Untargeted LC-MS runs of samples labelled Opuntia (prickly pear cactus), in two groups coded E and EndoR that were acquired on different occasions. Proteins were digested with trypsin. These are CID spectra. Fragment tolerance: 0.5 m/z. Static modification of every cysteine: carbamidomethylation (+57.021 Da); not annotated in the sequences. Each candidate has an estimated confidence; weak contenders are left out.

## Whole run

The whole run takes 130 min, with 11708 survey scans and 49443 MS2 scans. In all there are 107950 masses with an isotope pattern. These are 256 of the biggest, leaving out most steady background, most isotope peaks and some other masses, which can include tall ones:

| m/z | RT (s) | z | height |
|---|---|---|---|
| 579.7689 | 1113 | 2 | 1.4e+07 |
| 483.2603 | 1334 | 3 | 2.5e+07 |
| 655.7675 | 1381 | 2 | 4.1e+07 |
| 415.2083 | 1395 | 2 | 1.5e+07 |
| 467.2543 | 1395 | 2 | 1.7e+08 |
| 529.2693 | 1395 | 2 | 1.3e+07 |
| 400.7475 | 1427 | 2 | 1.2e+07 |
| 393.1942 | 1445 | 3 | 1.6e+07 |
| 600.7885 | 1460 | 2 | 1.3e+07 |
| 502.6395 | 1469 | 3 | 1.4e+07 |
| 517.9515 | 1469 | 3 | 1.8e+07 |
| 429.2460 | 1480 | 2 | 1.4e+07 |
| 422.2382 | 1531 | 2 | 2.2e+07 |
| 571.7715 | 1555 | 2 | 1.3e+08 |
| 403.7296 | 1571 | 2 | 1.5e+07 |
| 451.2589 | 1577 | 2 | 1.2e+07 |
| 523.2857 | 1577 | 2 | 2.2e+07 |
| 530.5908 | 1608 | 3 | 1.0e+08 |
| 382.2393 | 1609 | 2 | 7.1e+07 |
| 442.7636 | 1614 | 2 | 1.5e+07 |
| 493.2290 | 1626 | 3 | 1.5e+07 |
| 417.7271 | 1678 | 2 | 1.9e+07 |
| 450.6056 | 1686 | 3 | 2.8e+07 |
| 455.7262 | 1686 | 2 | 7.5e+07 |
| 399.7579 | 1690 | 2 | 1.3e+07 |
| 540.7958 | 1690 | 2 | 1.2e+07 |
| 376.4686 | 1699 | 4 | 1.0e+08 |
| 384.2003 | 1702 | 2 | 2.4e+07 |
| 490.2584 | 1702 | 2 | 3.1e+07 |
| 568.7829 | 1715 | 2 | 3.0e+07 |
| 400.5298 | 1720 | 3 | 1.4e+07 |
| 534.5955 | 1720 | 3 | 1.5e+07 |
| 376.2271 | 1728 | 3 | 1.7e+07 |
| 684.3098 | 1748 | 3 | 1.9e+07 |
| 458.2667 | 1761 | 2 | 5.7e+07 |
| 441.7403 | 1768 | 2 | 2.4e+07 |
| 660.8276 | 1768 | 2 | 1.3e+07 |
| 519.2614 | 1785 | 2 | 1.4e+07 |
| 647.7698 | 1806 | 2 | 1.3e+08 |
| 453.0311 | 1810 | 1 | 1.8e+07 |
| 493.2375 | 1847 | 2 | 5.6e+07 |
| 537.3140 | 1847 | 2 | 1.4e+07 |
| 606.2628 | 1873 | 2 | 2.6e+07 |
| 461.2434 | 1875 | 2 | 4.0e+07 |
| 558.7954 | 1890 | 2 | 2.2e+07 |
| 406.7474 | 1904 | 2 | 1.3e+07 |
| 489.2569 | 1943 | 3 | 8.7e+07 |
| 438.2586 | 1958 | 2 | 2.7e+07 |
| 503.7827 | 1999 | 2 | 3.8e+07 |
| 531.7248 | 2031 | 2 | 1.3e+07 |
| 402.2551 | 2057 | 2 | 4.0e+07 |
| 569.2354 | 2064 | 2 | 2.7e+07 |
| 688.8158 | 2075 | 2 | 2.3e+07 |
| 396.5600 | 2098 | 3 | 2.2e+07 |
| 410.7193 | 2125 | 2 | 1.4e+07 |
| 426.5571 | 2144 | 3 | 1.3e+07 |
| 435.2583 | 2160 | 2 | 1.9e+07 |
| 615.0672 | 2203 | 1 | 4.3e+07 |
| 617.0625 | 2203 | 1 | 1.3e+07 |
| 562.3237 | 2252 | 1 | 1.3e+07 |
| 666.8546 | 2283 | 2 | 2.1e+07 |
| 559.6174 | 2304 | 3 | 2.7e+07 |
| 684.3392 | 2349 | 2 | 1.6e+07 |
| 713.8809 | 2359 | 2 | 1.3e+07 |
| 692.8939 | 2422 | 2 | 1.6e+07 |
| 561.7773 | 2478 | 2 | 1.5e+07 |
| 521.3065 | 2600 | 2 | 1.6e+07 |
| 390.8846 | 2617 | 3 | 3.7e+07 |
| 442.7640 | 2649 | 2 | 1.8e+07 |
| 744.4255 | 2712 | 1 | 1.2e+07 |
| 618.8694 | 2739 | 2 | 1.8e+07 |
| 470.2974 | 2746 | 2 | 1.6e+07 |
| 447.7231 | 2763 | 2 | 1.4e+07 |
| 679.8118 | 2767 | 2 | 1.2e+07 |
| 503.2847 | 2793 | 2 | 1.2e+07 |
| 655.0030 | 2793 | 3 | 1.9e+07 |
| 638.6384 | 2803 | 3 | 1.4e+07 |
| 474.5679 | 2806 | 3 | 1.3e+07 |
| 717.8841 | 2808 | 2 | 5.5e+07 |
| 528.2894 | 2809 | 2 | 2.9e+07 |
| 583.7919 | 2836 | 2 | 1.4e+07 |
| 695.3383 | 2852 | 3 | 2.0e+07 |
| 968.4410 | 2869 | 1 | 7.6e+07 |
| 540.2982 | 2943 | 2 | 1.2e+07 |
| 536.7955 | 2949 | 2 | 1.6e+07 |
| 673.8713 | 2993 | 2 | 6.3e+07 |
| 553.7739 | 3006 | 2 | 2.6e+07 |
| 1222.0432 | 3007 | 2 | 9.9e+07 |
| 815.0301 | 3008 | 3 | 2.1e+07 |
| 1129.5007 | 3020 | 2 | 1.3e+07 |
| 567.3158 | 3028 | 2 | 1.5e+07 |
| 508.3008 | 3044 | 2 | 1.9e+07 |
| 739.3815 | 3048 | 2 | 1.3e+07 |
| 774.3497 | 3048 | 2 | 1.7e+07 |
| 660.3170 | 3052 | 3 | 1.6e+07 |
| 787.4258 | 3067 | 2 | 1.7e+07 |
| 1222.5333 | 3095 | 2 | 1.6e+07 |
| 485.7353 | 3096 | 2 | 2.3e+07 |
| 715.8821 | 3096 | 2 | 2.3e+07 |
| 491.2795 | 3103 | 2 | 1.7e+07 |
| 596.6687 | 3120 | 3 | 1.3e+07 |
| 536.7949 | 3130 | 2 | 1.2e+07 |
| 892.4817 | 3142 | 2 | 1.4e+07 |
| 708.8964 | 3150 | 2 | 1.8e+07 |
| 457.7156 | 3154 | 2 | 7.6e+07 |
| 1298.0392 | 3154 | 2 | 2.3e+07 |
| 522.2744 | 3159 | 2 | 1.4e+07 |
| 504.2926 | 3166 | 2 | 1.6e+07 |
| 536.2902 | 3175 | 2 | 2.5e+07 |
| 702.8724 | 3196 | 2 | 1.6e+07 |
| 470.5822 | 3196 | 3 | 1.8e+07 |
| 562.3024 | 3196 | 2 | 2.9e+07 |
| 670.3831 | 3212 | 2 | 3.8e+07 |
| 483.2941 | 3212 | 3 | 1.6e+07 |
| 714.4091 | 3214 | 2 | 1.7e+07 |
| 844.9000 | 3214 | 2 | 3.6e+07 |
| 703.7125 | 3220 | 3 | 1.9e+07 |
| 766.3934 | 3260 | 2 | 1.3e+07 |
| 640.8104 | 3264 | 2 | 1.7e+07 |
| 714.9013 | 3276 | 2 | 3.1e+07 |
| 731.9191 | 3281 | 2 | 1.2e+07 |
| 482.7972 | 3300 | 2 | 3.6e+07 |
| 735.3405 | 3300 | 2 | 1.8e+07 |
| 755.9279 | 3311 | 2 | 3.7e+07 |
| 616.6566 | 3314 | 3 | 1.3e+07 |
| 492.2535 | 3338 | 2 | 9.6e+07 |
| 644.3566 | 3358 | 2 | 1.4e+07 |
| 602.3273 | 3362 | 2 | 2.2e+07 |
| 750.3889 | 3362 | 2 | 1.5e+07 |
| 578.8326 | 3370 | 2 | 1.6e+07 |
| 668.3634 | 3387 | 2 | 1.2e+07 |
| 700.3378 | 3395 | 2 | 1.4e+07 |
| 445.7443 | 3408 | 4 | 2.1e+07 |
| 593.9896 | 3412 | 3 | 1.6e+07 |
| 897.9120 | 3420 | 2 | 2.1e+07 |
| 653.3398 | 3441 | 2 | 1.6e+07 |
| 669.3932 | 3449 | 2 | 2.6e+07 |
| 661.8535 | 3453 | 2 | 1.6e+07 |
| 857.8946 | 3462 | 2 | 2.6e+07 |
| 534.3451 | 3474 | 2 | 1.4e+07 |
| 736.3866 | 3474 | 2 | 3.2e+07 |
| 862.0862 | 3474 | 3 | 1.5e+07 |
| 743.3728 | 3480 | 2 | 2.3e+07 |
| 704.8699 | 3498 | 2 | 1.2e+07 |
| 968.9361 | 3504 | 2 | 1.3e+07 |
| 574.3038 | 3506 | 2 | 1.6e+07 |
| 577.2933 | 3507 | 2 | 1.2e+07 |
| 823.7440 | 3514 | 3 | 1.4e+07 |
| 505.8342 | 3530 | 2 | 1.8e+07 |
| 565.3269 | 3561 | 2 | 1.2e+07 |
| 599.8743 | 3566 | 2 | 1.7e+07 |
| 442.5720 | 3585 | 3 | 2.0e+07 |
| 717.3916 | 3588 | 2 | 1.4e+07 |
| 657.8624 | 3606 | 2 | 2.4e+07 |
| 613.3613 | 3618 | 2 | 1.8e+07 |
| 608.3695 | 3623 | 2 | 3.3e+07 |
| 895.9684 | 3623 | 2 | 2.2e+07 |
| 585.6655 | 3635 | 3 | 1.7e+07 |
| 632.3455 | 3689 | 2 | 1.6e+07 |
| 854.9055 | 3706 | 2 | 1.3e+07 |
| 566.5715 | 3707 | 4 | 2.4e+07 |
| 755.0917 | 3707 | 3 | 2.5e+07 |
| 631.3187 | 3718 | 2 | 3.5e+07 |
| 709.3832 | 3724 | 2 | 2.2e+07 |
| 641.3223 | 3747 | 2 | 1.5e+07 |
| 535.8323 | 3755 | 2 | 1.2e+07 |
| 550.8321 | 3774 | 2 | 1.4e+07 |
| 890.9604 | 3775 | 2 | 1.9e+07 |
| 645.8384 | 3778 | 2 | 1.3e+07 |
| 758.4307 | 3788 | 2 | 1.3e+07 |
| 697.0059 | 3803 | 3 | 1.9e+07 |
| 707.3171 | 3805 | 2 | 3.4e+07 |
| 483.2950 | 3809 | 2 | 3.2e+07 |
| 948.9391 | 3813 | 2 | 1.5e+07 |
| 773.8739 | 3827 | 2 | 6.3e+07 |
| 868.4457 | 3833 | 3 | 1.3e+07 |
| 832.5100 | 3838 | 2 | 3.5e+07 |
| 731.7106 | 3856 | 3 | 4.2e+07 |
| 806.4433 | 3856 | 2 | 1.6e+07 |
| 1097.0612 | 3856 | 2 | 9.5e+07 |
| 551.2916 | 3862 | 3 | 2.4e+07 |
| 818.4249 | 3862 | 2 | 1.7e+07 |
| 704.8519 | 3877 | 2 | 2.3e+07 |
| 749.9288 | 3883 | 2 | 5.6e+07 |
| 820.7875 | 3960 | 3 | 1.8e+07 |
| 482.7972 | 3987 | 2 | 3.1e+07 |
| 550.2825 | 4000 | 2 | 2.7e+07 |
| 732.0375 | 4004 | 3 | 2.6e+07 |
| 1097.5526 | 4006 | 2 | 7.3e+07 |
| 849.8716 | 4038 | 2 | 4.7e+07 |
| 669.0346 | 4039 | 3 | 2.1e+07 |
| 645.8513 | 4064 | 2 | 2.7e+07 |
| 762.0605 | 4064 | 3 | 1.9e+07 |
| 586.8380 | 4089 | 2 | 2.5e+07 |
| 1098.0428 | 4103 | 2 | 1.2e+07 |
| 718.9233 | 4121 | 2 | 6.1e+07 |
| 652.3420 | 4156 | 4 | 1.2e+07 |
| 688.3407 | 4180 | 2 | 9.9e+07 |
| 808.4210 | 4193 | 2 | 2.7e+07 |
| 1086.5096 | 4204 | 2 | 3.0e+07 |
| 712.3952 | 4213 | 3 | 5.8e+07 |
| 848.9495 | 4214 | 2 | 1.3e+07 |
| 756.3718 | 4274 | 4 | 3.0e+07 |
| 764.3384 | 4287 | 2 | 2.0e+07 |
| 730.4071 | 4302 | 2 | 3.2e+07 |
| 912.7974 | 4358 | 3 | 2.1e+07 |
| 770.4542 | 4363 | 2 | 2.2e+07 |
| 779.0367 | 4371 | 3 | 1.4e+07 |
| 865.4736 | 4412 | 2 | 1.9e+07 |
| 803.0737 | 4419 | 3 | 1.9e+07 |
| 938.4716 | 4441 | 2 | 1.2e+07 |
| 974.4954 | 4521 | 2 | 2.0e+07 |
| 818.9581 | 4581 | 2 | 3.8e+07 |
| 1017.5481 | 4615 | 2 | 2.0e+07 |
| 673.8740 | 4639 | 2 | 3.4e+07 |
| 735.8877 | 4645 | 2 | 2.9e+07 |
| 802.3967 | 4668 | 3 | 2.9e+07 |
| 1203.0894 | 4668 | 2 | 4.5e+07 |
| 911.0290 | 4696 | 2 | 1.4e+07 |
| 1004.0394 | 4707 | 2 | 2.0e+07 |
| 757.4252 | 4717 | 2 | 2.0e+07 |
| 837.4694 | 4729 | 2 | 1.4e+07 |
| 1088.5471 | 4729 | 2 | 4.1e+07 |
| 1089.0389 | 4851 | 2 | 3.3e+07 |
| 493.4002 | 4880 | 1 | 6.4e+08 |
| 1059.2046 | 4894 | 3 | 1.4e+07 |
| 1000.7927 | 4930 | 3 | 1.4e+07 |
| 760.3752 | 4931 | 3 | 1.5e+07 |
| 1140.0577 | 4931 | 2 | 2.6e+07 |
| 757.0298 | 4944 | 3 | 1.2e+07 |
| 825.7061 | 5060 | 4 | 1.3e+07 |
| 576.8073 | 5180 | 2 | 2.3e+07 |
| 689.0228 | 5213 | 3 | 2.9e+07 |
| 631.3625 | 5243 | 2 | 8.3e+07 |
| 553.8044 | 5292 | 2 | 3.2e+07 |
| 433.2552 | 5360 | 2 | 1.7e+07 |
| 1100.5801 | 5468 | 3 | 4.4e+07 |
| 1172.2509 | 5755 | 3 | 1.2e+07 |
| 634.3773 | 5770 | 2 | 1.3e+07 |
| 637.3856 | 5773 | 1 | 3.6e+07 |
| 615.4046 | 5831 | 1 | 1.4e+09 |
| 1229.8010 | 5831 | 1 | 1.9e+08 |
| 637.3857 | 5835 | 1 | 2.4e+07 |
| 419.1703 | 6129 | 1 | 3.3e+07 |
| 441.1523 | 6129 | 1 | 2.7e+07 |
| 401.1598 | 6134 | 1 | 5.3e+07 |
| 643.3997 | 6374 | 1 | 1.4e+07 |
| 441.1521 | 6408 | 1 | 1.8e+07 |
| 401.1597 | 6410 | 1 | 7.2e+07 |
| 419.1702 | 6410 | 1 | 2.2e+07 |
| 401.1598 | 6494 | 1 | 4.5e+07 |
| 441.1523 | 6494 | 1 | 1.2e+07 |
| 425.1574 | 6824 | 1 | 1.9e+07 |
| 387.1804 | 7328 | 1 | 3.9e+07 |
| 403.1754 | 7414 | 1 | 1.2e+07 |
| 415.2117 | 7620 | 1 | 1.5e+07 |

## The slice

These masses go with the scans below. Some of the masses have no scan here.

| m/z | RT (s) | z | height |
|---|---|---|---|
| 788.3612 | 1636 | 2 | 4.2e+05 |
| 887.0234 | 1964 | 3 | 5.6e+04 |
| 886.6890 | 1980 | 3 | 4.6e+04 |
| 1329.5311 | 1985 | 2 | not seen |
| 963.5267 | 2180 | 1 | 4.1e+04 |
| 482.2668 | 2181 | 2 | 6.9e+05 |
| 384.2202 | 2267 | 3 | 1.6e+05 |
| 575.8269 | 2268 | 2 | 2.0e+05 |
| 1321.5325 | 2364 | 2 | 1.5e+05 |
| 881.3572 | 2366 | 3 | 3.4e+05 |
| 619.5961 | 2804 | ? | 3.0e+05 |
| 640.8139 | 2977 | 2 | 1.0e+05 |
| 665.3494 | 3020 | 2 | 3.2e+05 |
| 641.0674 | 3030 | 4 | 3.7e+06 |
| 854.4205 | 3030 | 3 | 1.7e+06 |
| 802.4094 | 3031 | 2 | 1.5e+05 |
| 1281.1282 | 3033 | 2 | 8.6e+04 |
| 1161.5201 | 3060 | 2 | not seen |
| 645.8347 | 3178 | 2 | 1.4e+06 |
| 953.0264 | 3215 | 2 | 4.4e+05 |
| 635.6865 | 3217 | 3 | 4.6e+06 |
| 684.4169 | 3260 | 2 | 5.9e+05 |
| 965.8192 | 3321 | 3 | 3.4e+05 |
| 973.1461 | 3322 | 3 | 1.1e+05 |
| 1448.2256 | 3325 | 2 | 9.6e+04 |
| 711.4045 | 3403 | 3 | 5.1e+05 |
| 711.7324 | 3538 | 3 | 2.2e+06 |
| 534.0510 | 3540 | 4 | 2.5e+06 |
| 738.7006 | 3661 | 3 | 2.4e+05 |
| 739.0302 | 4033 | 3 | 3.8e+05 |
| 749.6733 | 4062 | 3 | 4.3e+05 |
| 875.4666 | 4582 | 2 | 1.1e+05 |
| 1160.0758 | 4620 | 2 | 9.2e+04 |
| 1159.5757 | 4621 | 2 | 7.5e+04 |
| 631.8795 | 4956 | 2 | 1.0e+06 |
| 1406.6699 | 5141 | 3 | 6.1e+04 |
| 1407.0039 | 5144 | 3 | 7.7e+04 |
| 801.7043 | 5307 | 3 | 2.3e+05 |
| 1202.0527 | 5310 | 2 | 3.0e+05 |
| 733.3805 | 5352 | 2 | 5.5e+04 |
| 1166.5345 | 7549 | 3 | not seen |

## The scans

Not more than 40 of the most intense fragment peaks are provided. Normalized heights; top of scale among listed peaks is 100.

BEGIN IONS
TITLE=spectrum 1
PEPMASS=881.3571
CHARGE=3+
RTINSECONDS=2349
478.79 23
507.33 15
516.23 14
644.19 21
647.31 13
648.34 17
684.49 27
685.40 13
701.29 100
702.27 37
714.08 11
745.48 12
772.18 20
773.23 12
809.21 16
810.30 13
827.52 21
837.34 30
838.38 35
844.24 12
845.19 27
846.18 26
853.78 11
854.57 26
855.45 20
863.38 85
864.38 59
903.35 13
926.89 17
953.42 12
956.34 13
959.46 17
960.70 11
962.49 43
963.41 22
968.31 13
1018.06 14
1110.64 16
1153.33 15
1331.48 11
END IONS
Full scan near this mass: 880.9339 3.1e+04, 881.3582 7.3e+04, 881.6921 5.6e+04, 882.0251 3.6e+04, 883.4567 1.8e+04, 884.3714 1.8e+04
Fragment annotation:
516.23 → y6
644.19 → y8 +GA
701.29 → y9 +G
772.18 → y10 +A
956.34 → y12 +PS
478.79 → y12++
507.33 → y13++ +G
745.48 → y17++
903.35 → y21++
1018.06 → y24++ +GGD
1110.64 → y27++ +GGA
837.34 → b9
968.31 → b10 +M
1153.33 → b13 +GGA
844.24 → b18++
647.31 → b7-H2O
926.89 → b20-H2O++
962.49 → b21-H2O++
809.21 → y19++ or a9
702.27 → y9 iso1
773.23 → y10 iso1
Peptide call: MYQGGAGGDMGGAMDDDGPSAGGASGAGPK (90%)

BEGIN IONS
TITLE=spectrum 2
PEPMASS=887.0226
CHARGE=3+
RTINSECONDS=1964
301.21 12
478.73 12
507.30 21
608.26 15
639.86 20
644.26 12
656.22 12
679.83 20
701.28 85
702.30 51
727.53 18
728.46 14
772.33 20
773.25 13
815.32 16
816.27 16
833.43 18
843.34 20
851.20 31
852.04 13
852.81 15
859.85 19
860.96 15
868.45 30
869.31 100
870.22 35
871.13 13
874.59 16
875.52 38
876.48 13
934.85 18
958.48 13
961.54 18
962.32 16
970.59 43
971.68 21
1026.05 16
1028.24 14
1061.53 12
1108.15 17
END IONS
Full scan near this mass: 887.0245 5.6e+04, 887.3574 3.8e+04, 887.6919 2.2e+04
Fragment annotation:
301.21 → y3 +GPK
644.26 → y8
701.28 → y9 +G
772.33 → y10 +A
478.73 → y12++ +PS
507.30 → y13++ +G
679.83 → y16++ +DDD
1026.05 → y24++
1061.53 → y25++ +A
608.26 → b6
934.85 → b20-H2O++
970.59 → b21-H2O++
702.30 → y9 iso1
Peptide call: MYQGGAGGDM(+15.99)GGAMDDDGPSAGGASGAGPK picked at isotope +1 (50%); MYQGGAGGDMGGAM(+15.99)DDDGPSAGGASGAGPK picked at isotope +1 (35%)
The doubt is over which residue is modified.

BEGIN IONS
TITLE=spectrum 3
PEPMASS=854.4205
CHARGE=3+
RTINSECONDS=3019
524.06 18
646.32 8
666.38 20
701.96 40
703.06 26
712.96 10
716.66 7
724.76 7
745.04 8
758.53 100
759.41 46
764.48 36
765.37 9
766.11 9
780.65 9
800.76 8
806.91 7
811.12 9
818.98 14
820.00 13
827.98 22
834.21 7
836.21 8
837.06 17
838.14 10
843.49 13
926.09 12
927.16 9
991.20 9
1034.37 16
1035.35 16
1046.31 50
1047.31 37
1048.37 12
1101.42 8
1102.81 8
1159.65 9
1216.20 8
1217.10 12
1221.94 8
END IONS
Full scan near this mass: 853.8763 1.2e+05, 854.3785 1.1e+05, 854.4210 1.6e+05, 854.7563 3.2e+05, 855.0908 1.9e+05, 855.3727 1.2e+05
Fragment annotation:
1046.31 → y9
1159.65 → y10 +L
836.21 → y16++
1101.42 → y20++
1217.10 → y22++ +ET
666.38 → b12++
701.96 → b13++ +A
758.53 → b14++ +L
524.06 → b9++ or y9++
Peptide call: EETRDFLGVGVQALCSSSIHGWI (90%)

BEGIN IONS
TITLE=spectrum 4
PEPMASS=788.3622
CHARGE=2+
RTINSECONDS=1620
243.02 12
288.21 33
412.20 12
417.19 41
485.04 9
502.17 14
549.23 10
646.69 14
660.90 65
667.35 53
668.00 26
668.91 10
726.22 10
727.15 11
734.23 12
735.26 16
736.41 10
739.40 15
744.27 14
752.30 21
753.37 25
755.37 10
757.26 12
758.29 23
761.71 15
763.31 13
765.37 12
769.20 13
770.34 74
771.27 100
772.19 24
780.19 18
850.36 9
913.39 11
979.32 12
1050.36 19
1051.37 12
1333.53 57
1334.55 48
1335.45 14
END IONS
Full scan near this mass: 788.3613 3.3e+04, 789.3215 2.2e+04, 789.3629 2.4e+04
Fragment annotation:
549.23 → y5
735.26 → y7 +GE
850.36 → y8 +N(+0.98)
979.32 → y9 +E
1050.36 → y10 +A
1333.53 → y13 +PSV
667.35 → y13++
243.02 → b2 +NQ
726.22 → b7
1051.37 → y10 iso1
1334.55 → y13 iso1
Peptide call: NQPSVAEN(+0.98)GEISDSK (80%)

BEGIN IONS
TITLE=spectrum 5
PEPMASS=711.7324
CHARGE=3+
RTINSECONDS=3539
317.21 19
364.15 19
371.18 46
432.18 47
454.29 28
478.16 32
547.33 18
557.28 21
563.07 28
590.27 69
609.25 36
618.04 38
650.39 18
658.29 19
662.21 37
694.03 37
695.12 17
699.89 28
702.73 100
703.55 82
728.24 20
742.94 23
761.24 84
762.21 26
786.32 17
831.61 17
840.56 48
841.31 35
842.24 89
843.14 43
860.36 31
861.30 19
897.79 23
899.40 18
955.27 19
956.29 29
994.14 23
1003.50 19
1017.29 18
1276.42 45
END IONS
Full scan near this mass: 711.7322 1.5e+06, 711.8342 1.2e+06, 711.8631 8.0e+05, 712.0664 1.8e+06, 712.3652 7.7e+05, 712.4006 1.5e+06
Fragment annotation:
364.15 → y8++
842.24 → y9 +N(+0.98)
955.27 → y10 +I
478.16 → y10++
658.29 → y13++ +FNV
694.03 → y14++ +A
840.56 → y17++ +PVP
1003.50 → y20++ +LVL
454.29 → b4
650.39 → b6 +PV
590.27 → b11++
761.24 → b15++
371.18 → y4-H2O
831.61 → y17-H2O++
994.14 → b20++ or y20-H2O++
843.14 → y9 iso1
Peptide call: KLVLPVPAFNVIN(+0.98)GGSHAGNK (35%); KIVLPVPAFNVIN(+0.98)GGSHAGNK (35%); KLVLPVPAFNVINGGSHAGN(+0.98)K (10%)

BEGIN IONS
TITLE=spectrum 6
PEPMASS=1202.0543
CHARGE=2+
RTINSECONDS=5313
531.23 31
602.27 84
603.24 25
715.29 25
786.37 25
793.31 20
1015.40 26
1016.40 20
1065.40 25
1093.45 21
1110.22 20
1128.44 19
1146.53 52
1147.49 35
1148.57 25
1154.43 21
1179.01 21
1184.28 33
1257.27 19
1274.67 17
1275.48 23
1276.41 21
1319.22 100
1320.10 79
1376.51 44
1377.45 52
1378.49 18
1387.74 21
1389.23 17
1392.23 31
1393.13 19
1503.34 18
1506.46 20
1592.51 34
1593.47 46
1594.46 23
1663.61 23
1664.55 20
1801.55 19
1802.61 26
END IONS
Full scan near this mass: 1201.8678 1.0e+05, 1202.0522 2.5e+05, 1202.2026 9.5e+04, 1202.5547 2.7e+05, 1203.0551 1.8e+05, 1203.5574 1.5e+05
Fragment annotation:
531.23 → y5
602.27 → y6 +A
715.29 → y7 +I
786.37 → y8 +A
1015.40 → y10 +ND
1146.53 → y11 +M
1275.48 → y12 +E
1376.51 → y13 +T
1592.51 → y15 +SE
1663.61 → y16 +A
1801.55 → b17
793.31 → b8-H2O
1128.44 → b11 or y11-H2O
603.24 → y6 iso1
1016.40 → y10 iso1
1147.49 → y11 iso1
1276.41 → y12 iso1
1664.55 → y16 iso1
1802.61 → b17 iso1
Peptide call: GFGFVTMASETEMNDAIAALDGR (90%)

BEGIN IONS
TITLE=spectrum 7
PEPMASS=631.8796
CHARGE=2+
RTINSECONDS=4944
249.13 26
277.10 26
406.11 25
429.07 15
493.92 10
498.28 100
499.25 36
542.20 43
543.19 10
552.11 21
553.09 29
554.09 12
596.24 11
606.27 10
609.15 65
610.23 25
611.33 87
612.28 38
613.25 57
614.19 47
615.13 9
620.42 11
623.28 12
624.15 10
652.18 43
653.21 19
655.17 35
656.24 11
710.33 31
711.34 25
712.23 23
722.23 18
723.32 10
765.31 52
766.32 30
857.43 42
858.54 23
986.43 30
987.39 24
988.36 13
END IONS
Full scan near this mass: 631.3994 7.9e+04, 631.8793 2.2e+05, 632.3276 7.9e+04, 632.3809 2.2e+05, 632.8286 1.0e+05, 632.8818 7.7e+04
Fragment annotation:
498.28 → y4
611.33 → y5 +L
710.33 → y6 +V
857.43 → y7 +F
986.43 → y8 +E
493.92 → y8++
277.10 → b2 +YL
406.11 → b3 +E
553.09 → b4 +F
652.18 → b5 +V
765.31 → b6 +L
249.13 → a2
499.25 → y4 iso1
554.09 → b4 iso1
612.28 → y5 iso1
653.21 → b5 iso1
766.32 → b6 iso1
858.54 → y7 iso1
987.39 → y8 iso1
Peptide call: YLEFVLPLIR (99%)

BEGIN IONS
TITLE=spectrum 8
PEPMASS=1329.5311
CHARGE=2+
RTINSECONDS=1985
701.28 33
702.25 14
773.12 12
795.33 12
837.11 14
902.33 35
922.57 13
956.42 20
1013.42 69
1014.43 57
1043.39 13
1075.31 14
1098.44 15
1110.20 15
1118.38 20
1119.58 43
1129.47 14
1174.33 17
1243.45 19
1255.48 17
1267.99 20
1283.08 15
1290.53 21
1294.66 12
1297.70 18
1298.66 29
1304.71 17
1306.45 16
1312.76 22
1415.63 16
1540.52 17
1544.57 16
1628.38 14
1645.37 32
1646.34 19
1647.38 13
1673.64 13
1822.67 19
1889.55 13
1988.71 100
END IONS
Fragment annotation:
701.28 → y9
956.42 → y12 +PSA
1013.42 → y13 +G
1243.45 → y15 +DD
1174.33 → y28++
1098.44 → b12
1645.37 → b17
1628.38 → b17-NH3
702.25 → y9 iso1
1646.34 → b17 iso1
Peptide call: M(+15.99)YQGGAGGDMGGAMDDDGPSAGGASGAGPK (25%); MYQGGAGGDM(+15.99)GGAMDDDGPSAGGASGAGPK (20%); MYQGGAGGDMGGAM(+15.99)DDDGPSAGGASGAGPK (15%)
The doubt is over which residue is modified.

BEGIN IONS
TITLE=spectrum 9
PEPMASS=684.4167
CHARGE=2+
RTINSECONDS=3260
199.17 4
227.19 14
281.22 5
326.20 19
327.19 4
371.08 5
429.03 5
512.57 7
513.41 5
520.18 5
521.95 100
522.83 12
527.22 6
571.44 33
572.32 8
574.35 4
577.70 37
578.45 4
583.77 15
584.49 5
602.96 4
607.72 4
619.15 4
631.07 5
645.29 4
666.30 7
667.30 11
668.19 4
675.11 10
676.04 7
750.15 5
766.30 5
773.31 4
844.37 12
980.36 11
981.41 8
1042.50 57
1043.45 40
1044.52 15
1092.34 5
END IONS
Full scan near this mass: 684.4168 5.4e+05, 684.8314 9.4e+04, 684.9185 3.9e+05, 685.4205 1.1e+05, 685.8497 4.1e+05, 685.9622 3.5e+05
Fragment annotation:
574.35 → y6
645.29 → y7 +A
773.31 → y8 +Q
1042.50 → y11 +PAT
521.95 → y11++
571.44 → y12++ +V
227.19 → b2 +LL
326.20 → b3 +V
199.17 → a2
675.11 → precursor-H2O++
1043.45 → y11 iso1
Peptide call: LLVPATQAGSLIGK (90%)

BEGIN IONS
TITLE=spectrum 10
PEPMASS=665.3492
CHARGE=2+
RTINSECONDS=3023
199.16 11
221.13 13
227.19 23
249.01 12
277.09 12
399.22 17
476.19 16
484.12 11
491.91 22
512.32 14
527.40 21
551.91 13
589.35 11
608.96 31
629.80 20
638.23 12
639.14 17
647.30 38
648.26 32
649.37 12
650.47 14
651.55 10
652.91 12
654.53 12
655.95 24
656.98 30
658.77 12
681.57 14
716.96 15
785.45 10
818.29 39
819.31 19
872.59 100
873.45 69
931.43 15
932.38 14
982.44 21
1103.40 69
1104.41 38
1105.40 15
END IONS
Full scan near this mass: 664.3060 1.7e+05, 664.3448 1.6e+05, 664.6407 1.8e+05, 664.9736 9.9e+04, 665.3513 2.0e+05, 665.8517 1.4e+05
Fragment annotation:
476.19 → y4
589.35 → y5 +L
818.29 → y7 +DN
931.43 → y8 +I
1103.40 → y10 +GD
608.96 → y11++ +L
227.19 → b2 +IL
399.22 → b4 +GD
512.32 → b5 +I
199.16 → a2
819.31 → y7 iso1
1104.41 → y10 iso1
Peptide call: ILGDIDNLAEEK (99%)

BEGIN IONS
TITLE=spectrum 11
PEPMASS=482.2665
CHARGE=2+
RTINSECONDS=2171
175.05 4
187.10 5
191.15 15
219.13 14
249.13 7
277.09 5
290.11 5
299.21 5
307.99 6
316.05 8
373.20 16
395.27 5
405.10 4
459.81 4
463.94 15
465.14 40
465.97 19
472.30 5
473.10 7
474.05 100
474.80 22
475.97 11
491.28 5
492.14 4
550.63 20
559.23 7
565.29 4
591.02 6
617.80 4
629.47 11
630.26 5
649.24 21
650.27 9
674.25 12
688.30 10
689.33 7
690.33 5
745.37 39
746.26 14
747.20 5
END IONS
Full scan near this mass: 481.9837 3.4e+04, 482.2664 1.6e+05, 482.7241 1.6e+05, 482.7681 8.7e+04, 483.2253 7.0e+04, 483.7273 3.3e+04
Fragment annotation:
175.05 → y1 +R
373.20 → y3 +VV
472.30 → y4 +V
559.23 → y5 +S
674.25 → y6 +D
745.37 → y7 +A
219.13 → b2 +AF
290.11 → b3 +A
405.10 → b4 +D
591.02 → b6 +SV
191.15 → a2
746.26 → y7 iso1
Peptide call: AFADSVVVR (99%)

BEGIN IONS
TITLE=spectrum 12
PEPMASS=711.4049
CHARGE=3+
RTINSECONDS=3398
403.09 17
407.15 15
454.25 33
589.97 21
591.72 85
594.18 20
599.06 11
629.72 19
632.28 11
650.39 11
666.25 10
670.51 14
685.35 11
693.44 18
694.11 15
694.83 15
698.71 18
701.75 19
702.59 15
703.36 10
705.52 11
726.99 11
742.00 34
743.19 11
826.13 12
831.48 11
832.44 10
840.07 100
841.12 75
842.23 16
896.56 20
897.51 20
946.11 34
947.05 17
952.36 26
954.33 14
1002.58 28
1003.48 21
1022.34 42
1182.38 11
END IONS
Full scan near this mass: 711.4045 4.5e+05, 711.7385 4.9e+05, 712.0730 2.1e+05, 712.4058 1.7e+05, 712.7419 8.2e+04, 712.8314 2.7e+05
Fragment annotation:
670.51 → y7
954.33 → y10 +ING
693.44 → y14++
742.00 → y15++ +P
840.07 → y17++ +PV
896.56 → y18++ +L
946.11 → y19++ +V
1002.58 → y20++ +I
454.25 → b4
650.39 → b6 +PV
589.97 → b11++
705.52 → precursor-H2O+++
Peptide call: KIVLPVPAFNVINGGSHAGNK (65%); KLVLPVPAFNVINGGSHAGNK (30%)
Mass alone cannot separate the I and L versions.

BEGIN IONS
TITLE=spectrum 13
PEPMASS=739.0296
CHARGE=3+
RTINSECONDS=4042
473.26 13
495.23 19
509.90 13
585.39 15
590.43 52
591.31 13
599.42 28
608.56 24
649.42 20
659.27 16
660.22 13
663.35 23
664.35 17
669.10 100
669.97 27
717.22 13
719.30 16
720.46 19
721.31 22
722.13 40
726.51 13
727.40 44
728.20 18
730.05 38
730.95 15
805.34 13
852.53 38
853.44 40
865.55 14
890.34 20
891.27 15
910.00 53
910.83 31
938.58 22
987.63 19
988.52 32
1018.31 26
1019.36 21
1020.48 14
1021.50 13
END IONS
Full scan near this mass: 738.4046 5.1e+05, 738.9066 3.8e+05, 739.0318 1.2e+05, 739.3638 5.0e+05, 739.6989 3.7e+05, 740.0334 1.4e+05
Fragment annotation:
719.30 → y5
890.34 → y7 +GN
1018.31 → y8 +Q
509.90 → y8++
599.42 → b11++
663.35 → b12++ +Q
805.34 → b15++ +GNL
590.43 → b11-H2O++
853.44 → b16-H2O++
891.27 → y7 iso1
1019.36 → y8 iso1
Peptide call: FLGHN(+0.98)GEINTIQGNLNWMR (25%); FLGHNGEIN(+0.98)TIQGNLNWMR (10%)
The doubt is over which residue is modified.

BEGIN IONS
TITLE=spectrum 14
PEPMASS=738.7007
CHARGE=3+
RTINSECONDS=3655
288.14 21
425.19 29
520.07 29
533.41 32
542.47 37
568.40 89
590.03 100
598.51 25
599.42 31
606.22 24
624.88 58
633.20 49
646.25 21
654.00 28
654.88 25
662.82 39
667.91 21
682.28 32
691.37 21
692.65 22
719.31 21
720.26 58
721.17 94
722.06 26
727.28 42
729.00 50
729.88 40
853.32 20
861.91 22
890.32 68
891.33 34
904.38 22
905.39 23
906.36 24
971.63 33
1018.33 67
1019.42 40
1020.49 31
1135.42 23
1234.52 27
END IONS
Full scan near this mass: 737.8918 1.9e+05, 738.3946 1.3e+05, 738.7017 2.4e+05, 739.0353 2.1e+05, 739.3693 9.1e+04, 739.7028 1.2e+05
Fragment annotation:
606.22 → y4
719.31 → y5 +L
890.32 → y7 +GN
1018.33 → y8 +Q
633.20 → y16+++
542.47 → b10++
662.82 → b12++ +IQ
691.37 → b13++ +G
861.91 → b16++ +NLN
288.14 → y2-H2O
533.41 → b10-H2O++
590.03 → b11-H2O++
654.00 → b12-H2O++
853.32 → b16-H2O++ or b16-NH3++
891.33 → y7 iso1
1019.42 → y8 iso1
Peptide call: FLGHNGEINTIQGNLNWMR (90%)

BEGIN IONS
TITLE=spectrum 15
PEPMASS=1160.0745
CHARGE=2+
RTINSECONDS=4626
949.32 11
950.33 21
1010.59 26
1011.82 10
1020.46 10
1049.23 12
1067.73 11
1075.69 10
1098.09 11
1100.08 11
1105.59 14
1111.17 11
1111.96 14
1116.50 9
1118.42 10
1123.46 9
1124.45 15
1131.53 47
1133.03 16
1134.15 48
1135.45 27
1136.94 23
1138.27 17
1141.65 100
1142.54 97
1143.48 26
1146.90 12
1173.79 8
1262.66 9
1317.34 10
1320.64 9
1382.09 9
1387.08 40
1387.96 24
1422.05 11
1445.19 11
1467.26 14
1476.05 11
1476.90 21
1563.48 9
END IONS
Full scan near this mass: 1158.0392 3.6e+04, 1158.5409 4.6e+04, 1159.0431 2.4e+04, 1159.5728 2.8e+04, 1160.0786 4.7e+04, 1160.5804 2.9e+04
Fragment annotation:
949.32 → y8
1135.45 → y10 +SV
1010.59 → y18++
1067.73 → y20++ +GG
Peptide call: LAGGCPSIADQLSVDAFLEQAR picked at isotope +1 (30%); LAGGCPSIADQLSVDAFLEQ(+0.98)AR (5%)
Deamidation and a 13C precursor both add about 1 Da.

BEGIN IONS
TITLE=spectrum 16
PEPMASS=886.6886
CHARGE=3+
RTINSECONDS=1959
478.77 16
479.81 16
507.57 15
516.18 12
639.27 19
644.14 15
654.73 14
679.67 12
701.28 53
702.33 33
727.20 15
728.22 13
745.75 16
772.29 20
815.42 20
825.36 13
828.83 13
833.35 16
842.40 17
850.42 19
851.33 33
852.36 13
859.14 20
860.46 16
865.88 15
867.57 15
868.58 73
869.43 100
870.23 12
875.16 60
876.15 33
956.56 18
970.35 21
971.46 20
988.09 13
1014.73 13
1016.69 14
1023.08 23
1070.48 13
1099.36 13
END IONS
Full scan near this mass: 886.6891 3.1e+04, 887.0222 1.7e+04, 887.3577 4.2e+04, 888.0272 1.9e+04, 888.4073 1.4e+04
Fragment annotation:
516.18 → y6
644.14 → y8 +GA
701.28 → y9 +G
772.29 → y10 +A
859.14 → y11 +S
956.56 → y12 +P
478.77 → y12++
679.67 → y16++
745.75 → y17++ +M
970.35 → b21-H2O++
Peptide call: MYQGGAGGDM(+15.99)GGAMDDDGPSAGGASGAGPK (40%); MYQGGAGGDMGGAM(+15.99)DDDGPSAGGASGAGPK (25%); M(+15.99)YQGGAGGDMGGAMDDDGPSAGGASGAGPK (25%)
The doubt is over which residue is modified.

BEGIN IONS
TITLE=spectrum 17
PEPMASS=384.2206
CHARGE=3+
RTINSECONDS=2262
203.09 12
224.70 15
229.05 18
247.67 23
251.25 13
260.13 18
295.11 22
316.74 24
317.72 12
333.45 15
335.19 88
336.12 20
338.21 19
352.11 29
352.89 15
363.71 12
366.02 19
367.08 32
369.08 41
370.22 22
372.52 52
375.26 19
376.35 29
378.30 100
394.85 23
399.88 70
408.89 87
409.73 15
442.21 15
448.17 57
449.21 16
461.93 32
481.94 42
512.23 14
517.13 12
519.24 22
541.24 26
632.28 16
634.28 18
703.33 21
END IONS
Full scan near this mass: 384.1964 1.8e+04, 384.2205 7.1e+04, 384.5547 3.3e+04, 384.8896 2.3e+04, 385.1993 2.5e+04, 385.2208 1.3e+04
Fragment annotation:
335.19 → y3 +TSK
448.17 → y4 +L
224.70 → y4++
519.24 → y5 +A
260.13 → y5++
634.28 → y6 +D
512.23 → y9++ +QLF
632.28 → b5
316.74 → b5++
703.33 → b6 +A
408.89 → b7++ +L
399.88 → b7-H2O++
229.05 → a2
352.11 → b6++ or b3-H2O
378.30 → precursor-H2O+++
449.21 → y4 iso1
Peptide call: KQLFDALTSK (99%)

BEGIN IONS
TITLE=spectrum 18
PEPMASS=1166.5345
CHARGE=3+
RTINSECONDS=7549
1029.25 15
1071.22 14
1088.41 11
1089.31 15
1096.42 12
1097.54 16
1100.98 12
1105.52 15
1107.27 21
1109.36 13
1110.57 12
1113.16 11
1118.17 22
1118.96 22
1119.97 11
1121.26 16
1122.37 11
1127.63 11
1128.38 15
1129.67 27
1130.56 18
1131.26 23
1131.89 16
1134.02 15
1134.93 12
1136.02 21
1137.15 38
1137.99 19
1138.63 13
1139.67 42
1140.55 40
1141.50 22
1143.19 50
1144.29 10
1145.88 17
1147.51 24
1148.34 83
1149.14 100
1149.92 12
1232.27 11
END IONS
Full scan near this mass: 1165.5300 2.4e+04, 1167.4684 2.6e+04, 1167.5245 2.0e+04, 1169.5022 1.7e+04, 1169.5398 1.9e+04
Fragment annotation: none made
Peptide call: not identified

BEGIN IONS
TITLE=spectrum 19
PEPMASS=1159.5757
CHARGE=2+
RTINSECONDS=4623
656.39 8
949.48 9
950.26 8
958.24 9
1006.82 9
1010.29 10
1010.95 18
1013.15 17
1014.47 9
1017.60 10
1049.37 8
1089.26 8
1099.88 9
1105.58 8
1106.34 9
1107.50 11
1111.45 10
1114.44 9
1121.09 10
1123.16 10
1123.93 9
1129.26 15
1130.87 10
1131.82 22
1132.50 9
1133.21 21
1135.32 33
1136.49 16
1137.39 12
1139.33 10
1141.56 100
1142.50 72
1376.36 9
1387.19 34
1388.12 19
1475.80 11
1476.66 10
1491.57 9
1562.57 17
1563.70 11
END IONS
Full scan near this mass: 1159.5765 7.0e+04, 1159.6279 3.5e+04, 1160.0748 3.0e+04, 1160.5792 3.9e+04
Fragment annotation:
949.48 → y8
1135.32 → y10 +SV
1491.57 → y13 +DQL
1562.57 → y14 +A
1136.49 → y10 iso1
1563.70 → y14 iso1
Peptide call: LAGGCPSIADQLSVDAFLEQAR (90%)

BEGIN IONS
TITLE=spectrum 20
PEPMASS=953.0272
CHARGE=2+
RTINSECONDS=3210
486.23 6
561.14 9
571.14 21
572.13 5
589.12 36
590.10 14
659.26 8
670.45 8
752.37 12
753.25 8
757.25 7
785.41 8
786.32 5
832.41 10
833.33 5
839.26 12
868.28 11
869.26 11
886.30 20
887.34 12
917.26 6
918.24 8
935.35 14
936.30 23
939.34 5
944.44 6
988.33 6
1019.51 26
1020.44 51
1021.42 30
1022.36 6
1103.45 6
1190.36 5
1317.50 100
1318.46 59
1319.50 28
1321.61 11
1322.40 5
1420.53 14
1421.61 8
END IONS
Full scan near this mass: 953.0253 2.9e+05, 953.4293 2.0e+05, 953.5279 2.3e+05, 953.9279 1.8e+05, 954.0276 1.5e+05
Fragment annotation:
486.23 → y4
785.41 → y7 +GLE
1019.51 → y9 +PH
1321.61 → y12 +SSQ
832.41 → y15++ +VEN
886.30 → b9
589.12 → b12++ +PHG
868.28 → b9-H2O
1103.45 → b11-NH3
786.32 → y7 iso1
887.34 → b9 iso1
Peptide call: GLAVENSSQPHGLELIIK (90%)

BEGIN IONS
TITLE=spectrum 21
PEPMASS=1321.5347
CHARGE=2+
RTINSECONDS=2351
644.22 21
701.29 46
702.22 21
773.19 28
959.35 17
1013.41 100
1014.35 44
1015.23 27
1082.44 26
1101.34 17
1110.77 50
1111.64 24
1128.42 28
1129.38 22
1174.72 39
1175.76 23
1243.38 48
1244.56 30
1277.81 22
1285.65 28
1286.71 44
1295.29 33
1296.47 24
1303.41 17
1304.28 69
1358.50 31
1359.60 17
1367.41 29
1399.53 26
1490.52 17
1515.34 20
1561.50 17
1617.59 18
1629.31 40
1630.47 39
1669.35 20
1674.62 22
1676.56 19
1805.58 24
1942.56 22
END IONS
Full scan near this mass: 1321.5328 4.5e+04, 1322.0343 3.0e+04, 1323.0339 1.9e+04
Same neutral mass as scan 1, at another charge and at about the same time. The peaks in common include scan 1's y8, y9 and y27++.
Fragment annotation:
644.22 → y8
701.29 → y9 +G
1013.41 → y13
1128.42 → y14 +D
1243.38 → y15 +D
1358.50 → y16 +D
1617.59 → y19 +GAM
1674.62 → y20 +G
1805.58 → y21 +M
1110.77 → y27++
1174.72 → y28++ +Q
1082.44 → b12
1399.53 → b15 +AMD
1629.31 → b17 +DD
1101.34 → y27-H2O++
1669.35 → b18-NH3
702.22 → y9 iso1
1014.35 → y13 iso1
1129.38 → y14 iso1
1244.56 → y15 iso1
1359.60 → y16 iso1
1630.47 → b17 iso1
Peptide call: MYQGGAGGDMGGAMDDDGPSAGGASGAGPK (90%)

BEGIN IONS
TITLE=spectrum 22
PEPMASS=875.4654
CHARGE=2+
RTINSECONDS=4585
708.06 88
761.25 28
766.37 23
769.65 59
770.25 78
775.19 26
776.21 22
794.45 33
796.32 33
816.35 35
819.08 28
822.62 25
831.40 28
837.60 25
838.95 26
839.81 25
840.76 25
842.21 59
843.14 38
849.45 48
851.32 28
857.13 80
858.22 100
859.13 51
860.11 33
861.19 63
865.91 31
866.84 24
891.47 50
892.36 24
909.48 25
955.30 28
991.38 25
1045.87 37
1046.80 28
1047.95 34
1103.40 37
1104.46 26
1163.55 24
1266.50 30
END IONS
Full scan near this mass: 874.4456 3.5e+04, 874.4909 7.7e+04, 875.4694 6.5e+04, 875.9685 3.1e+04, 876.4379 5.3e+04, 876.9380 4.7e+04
Fragment annotation:
891.47 → y9
1103.40 → y11 +LV
1266.50 → y12 +Y
770.25 → y14++ +CL
819.08 → y15++ +P
831.40 → a7
892.36 → y9 iso1
1104.46 → y11 iso1
Peptide call: LPCLYLVDSGGAFLPK (45%)

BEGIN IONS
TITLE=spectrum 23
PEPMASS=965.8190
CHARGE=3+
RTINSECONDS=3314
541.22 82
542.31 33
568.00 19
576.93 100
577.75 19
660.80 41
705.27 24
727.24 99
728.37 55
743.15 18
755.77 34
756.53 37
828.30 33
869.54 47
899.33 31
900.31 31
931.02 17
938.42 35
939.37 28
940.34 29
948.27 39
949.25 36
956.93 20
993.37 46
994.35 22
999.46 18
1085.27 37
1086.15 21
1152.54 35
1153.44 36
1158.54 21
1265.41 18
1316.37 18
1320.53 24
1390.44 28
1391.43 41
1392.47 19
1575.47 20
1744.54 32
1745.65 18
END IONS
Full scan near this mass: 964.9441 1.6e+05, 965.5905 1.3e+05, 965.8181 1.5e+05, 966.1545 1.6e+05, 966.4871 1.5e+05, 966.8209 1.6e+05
Fragment annotation:
727.24 → y7
828.30 → y8 +T
899.33 → y9 +A
1152.54 → y12 +PGV
576.93 → y12++
1320.53 → y14 +PA
660.80 → y14++
869.54 → y18++
1391.43 → y30++
1158.54 → b13
1575.47 → b17
999.46 → b22++
1085.27 → b24++ +AT
940.34 → b11-H2O or b21-H2O++
728.37 → y7 iso1
Peptide call: ISGVTAEGSGVTVEGCAPAPGVATPPLADSK (60%)

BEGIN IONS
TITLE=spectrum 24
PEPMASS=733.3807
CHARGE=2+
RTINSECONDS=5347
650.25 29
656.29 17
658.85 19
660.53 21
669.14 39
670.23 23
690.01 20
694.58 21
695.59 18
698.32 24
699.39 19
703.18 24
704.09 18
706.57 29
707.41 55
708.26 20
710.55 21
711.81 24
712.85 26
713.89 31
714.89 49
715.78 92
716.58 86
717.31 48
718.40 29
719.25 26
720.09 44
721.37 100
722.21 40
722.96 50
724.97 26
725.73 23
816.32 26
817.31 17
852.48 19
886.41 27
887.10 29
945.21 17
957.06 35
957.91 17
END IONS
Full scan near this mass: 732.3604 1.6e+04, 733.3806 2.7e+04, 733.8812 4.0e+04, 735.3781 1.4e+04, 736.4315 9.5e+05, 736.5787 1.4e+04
Fragment annotation:
669.14 → y5
816.32 → y6 +F
945.21 → y7 +E
650.25 → b5
670.23 → y5 iso1
817.31 → y6 iso1
Peptide call: IFLFEFPFYSR (90%)

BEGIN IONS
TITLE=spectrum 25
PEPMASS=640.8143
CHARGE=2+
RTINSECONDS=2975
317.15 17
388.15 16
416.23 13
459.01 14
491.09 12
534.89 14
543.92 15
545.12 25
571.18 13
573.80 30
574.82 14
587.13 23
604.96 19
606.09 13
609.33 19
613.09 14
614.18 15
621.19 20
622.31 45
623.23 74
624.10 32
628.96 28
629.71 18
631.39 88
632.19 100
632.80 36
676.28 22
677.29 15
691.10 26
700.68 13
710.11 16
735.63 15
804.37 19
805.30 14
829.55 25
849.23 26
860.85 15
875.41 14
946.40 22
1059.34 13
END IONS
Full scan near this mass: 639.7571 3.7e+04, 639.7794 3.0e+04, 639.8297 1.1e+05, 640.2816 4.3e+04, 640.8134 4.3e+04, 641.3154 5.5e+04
Fragment annotation:
317.15 → y3 +LGK
416.23 → y4 +V
545.12 → y5 +E
676.28 → y6 +M
804.37 → y7 +Q
875.41 → y8 +A
388.15 → b3-H2O
587.13 → b5-H2O
946.40 → b8-H2O
1059.34 → b9-H2O
632.19 → precursor-H2O++
632.80 → precursor-NH3++
Peptide call: EFEAQMEVLGK (99%)

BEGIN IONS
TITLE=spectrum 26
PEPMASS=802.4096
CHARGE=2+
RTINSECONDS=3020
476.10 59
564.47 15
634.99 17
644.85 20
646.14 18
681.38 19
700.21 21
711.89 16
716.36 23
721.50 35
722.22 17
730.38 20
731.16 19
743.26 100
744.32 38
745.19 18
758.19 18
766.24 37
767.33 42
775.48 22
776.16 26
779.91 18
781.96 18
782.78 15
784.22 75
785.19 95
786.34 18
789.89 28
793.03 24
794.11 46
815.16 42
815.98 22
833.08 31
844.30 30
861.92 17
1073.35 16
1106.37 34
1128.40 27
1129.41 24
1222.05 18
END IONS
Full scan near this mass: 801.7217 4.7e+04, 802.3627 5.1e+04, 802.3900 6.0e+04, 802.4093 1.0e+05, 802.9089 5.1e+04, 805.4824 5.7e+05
Fragment annotation: none made
Peptide call: unknown

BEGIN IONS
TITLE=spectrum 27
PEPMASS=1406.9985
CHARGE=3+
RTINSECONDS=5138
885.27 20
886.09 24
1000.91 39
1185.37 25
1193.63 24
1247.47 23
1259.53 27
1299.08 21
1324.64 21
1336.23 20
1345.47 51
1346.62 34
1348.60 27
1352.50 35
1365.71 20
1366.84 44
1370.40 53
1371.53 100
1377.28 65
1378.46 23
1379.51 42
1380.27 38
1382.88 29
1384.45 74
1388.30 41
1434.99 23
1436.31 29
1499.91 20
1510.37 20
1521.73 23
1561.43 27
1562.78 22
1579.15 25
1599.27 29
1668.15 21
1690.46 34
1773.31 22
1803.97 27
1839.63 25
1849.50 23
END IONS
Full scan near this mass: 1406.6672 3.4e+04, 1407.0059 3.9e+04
Fragment annotation:
1185.37 → y10
1345.47 → y11 +C
1561.43 → y13 +SE
1000.91 → y17++
1259.53 → y22++
1773.31 → y31++
1377.28 → b12
1668.15 → b30++
1849.50 → b33++ +EAY
1346.62 → y11 iso1
1378.46 → b12 iso1
Peptide call: EVIEAMASFNERPLIMALSN(+0.98)PTLQSECTAEEAYTWSK picked at isotope +1 (40%); EVIEAMASFN(+0.98)ERPLIMALSNPTLQSECTAEEAYTWSK picked at isotope +1 (35%)

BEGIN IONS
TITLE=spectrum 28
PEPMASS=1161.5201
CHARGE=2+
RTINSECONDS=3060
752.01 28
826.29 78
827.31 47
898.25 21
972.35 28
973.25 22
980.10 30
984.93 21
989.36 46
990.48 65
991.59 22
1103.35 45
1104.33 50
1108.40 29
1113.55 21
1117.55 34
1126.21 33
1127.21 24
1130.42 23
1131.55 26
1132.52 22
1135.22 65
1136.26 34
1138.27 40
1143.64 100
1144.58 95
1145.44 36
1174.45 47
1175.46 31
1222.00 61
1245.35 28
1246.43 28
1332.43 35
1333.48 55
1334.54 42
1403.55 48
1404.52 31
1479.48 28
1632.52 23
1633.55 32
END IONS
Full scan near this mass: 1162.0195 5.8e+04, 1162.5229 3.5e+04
Fragment annotation:
826.29 → y9
989.36 → y10 +Y
1103.35 → y11 +N
1174.45 → y12 +A
1245.35 → y13 +A
1332.43 → y14 +S
1403.55 → y15 +A
1632.52 → y18 +GTA
898.25 → y19++ +Y
980.10 → y20++ +Y
990.48 → b9
1333.48 → b13
1130.42 → b11-H2O
1479.48 → b14-NH3
972.35 → b9-H2O or y10-NH3
827.31 → y9 iso1
991.59 → b9 iso1
1175.46 → y12 iso1
1334.54 → b13 iso1
1404.52 → y15 iso1
Peptide call: YSIYYGTAASAANYGGYGGNSSK (90%)

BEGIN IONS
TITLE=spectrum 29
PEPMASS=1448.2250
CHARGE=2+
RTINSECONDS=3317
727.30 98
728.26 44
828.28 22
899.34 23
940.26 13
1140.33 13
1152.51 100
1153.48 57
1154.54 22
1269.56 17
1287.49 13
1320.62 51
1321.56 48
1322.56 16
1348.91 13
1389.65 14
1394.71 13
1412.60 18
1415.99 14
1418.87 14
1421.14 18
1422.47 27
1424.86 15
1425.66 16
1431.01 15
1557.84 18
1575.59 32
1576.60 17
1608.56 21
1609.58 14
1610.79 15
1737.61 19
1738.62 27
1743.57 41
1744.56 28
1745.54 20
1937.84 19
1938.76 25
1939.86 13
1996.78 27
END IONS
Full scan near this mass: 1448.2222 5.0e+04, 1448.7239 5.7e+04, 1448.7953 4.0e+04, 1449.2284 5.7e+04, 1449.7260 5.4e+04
Fragment annotation:
727.30 → y7
828.28 → y8 +T
899.34 → y9 +A
1152.51 → y12 +PGV
1320.62 → y14 +PA
1608.56 → y17 +GCA
1737.61 → y18 +E
1937.84 → y20 +TV
1287.49 → b14
1575.59 → b17 +GCA
1743.57 → b19 +PA
1996.78 → b22 +PGV
940.26 → b11-H2O
1140.33 → b13-H2O
1269.56 → b14-H2O
728.26 → y7 iso1
1153.48 → y12 iso1
1321.56 → y14 iso1
1576.60 → b17 iso1
1609.58 → y17 iso1
1744.56 → b19 iso1
1938.76 → y20 iso1
Peptide call: ISGVTAEGSGVTVEGCAPAPGVATPPLADSK (90%)

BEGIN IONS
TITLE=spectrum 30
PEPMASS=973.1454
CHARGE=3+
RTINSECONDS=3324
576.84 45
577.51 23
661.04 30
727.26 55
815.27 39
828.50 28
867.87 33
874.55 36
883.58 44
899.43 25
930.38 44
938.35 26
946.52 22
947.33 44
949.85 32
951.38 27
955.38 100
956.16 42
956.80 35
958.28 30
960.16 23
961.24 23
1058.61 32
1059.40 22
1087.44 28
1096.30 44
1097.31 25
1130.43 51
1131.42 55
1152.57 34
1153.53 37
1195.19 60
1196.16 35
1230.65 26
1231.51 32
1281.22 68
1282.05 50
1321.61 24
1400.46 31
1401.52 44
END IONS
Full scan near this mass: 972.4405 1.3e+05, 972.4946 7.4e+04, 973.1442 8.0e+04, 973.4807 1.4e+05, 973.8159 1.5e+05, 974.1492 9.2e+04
Fragment annotation:
727.26 → y7
828.50 → y8 +T
899.43 → y9 +A
1152.57 → y12 +PGV
576.84 → y12++
661.04 → y14++ +PA
930.38 → y19++
1058.61 → y22++ +GVT
1130.43 → y24++ +GS
1195.19 → y25++ +E
1230.65 → y26++ +A
1281.22 → y27++ +T
883.58 → b19++
1096.30 → b24++
1321.61 → y28-H2O++
874.55 → b19-H2O++
951.38 → b21-H2O++
1087.44 → b24-H2O++ or b24-NH3++
Peptide call: ISGVTAEGSGVTVEGCAPAPGVATPPLADSK with a sodium ion in place of a proton (+21.982 Da) (unlocalised) (40%)

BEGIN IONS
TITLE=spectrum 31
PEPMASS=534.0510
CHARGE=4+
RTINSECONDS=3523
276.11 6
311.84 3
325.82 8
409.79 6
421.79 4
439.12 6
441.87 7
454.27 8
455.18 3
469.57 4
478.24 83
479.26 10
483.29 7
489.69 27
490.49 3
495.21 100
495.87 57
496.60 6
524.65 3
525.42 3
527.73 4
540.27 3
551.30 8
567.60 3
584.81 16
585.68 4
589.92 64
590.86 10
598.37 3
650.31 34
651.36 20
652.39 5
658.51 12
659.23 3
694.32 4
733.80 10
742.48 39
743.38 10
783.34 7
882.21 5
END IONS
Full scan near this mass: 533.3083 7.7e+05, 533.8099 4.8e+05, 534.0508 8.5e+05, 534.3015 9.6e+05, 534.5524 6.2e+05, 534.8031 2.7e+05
Fragment annotation:
421.79 → y9++
478.24 → y10++ +I
527.73 → y11++ +V
584.81 → y12++ +N
658.51 → y13++ +F
742.48 → y15++ +PA
495.21 → y15+++
454.27 → b4
551.30 → b5 +P
276.11 → b5++
650.31 → b6 +V
325.82 → b6++
409.79 → b8++ +PA
483.29 → b9++ +F
540.27 → b10++ +N
589.92 → b11++ +V
733.80 → y15-NH3++ or y15-H2O++
455.18 → b4 iso1
Peptide call: KLVLPVPAFNVIN(+0.98)GGSHAGNK (45%); KIVLPVPAFNVIN(+0.98)GGSHAGNK (45%)
Mass alone cannot separate the I and L versions.

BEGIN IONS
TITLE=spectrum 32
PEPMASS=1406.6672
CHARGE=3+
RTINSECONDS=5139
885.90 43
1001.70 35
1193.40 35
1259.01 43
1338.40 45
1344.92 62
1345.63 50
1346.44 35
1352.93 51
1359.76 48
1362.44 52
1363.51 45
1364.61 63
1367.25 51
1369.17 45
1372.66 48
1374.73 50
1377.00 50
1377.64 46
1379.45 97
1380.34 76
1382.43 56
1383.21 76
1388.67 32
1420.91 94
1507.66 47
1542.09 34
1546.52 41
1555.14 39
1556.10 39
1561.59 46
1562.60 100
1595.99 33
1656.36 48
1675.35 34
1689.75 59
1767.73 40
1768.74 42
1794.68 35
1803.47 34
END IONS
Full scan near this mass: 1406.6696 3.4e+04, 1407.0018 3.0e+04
Fragment annotation:
1345.63 → y11
1561.59 → y13 +SE
1689.75 → y14 +Q
1193.40 → y21++
1259.01 → y22++ +M
1420.91 → y25++ +PLI
1377.64 → b12
1767.73 → b32++
1346.44 → y11 iso1
Peptide call: EVIEAMASFNERPLIMALSNPTLQSECTAEEAYTWSK picked at isotope +1 (45%); EVIEAMASFN(+0.98)ERPLIMALSNPTLQSECTAEEAYTWSK (5%)

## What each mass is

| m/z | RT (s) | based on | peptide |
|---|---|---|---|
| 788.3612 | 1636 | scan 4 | NQPSVAEN(+0.98)GEISDSK (uncertain) |
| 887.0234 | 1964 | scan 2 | MYQGGAGGDM(+15.99)GGAMDDDGPSAGGASGAGPK picked at isotope +1 (site uncertain) |
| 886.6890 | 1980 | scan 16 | MYQGGAGGDM(+15.99)GGAMDDDGPSAGGASGAGPK (site uncertain) |
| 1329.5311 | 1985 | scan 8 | M(+15.99)YQGGAGGDMGGAMDDDGPSAGGASGAGPK (only a guess) |
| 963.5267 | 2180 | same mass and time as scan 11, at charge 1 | AFADSVVVR |
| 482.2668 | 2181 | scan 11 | AFADSVVVR |
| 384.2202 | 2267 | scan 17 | KQLFDALTSK |
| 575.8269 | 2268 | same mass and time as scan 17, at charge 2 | KQLFDALTSK |
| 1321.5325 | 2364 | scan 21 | MYQGGAGGDMGGAMDDDGPSAGGASGAGPK |
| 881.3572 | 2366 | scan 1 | MYQGGAGGDMGGAMDDDGPSAGGASGAGPK |
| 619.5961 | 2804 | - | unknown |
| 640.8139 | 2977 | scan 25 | EFEAQMEVLGK |
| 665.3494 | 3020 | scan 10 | ILGDIDNLAEEK |
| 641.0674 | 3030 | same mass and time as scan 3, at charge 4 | EETRDFLGVGVQALCSSSIHGWI |
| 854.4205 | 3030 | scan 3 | EETRDFLGVGVQALCSSSIHGWI |
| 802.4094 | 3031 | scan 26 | unknown |
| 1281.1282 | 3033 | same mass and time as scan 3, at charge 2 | EETRDFLGVGVQALCSSSIHGWI |
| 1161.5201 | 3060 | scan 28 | YSIYYGTAASAANYGGYGGNSSK |
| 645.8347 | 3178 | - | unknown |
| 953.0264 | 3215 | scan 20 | GLAVENSSQPHGLELIIK |
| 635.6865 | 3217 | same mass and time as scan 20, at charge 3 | GLAVENSSQPHGLELIIK |
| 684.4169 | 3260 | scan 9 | LLVPATQAGSLIGK |
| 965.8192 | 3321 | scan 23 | ISGVTAEGSGVTVEGCAPAPGVATPPLADSK (uncertain) |
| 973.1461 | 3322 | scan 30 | ISGVTAEGSGVTVEGCAPAPGVATPPLADSK + a sodium ion in place of a proton (+21.982 Da) (site open) (only a guess) |
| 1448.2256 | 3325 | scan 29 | ISGVTAEGSGVTVEGCAPAPGVATPPLADSK |
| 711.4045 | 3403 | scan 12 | KIVLPVPAFNVINGGSHAGNK (I or L uncertain) |
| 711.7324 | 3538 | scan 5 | KLVLPVPAFNVIN(+0.98)GGSHAGNK (site uncertain) |
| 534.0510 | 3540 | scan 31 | KLVLPVPAFNVIN(+0.98)GGSHAGNK (I or L uncertain) |
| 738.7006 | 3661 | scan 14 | FLGHNGEINTIQGNLNWMR |
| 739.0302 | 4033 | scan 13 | FLGHN(+0.98)GEINTIQGNLNWMR (only a guess) |
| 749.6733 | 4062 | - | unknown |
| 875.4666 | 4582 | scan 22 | LPCLYLVDSGGAFLPK (only a guess) |
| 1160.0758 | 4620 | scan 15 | LAGGCPSIADQLSVDAFLEQAR picked at isotope +1 (only a guess) |
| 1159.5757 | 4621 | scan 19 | LAGGCPSIADQLSVDAFLEQAR |
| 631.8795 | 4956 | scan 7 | YLEFVLPLIR |
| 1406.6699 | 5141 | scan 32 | EVIEAMASFNERPLIMALSNPTLQSECTAEEAYTWSK picked at isotope +1 (only a guess) |
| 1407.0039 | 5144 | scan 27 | EVIEAMASFNERPLIMALSN(+0.98)PTLQSECTAEEAYTWSK picked at isotope +1 (only a guess) |
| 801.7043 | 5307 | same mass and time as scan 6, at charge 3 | GFGFVTMASETEMNDAIAALDGR |
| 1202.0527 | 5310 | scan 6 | GFGFVTMASETEMNDAIAALDGR |
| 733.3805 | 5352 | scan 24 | IFLFEFPFYSR |
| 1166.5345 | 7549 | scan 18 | unknown |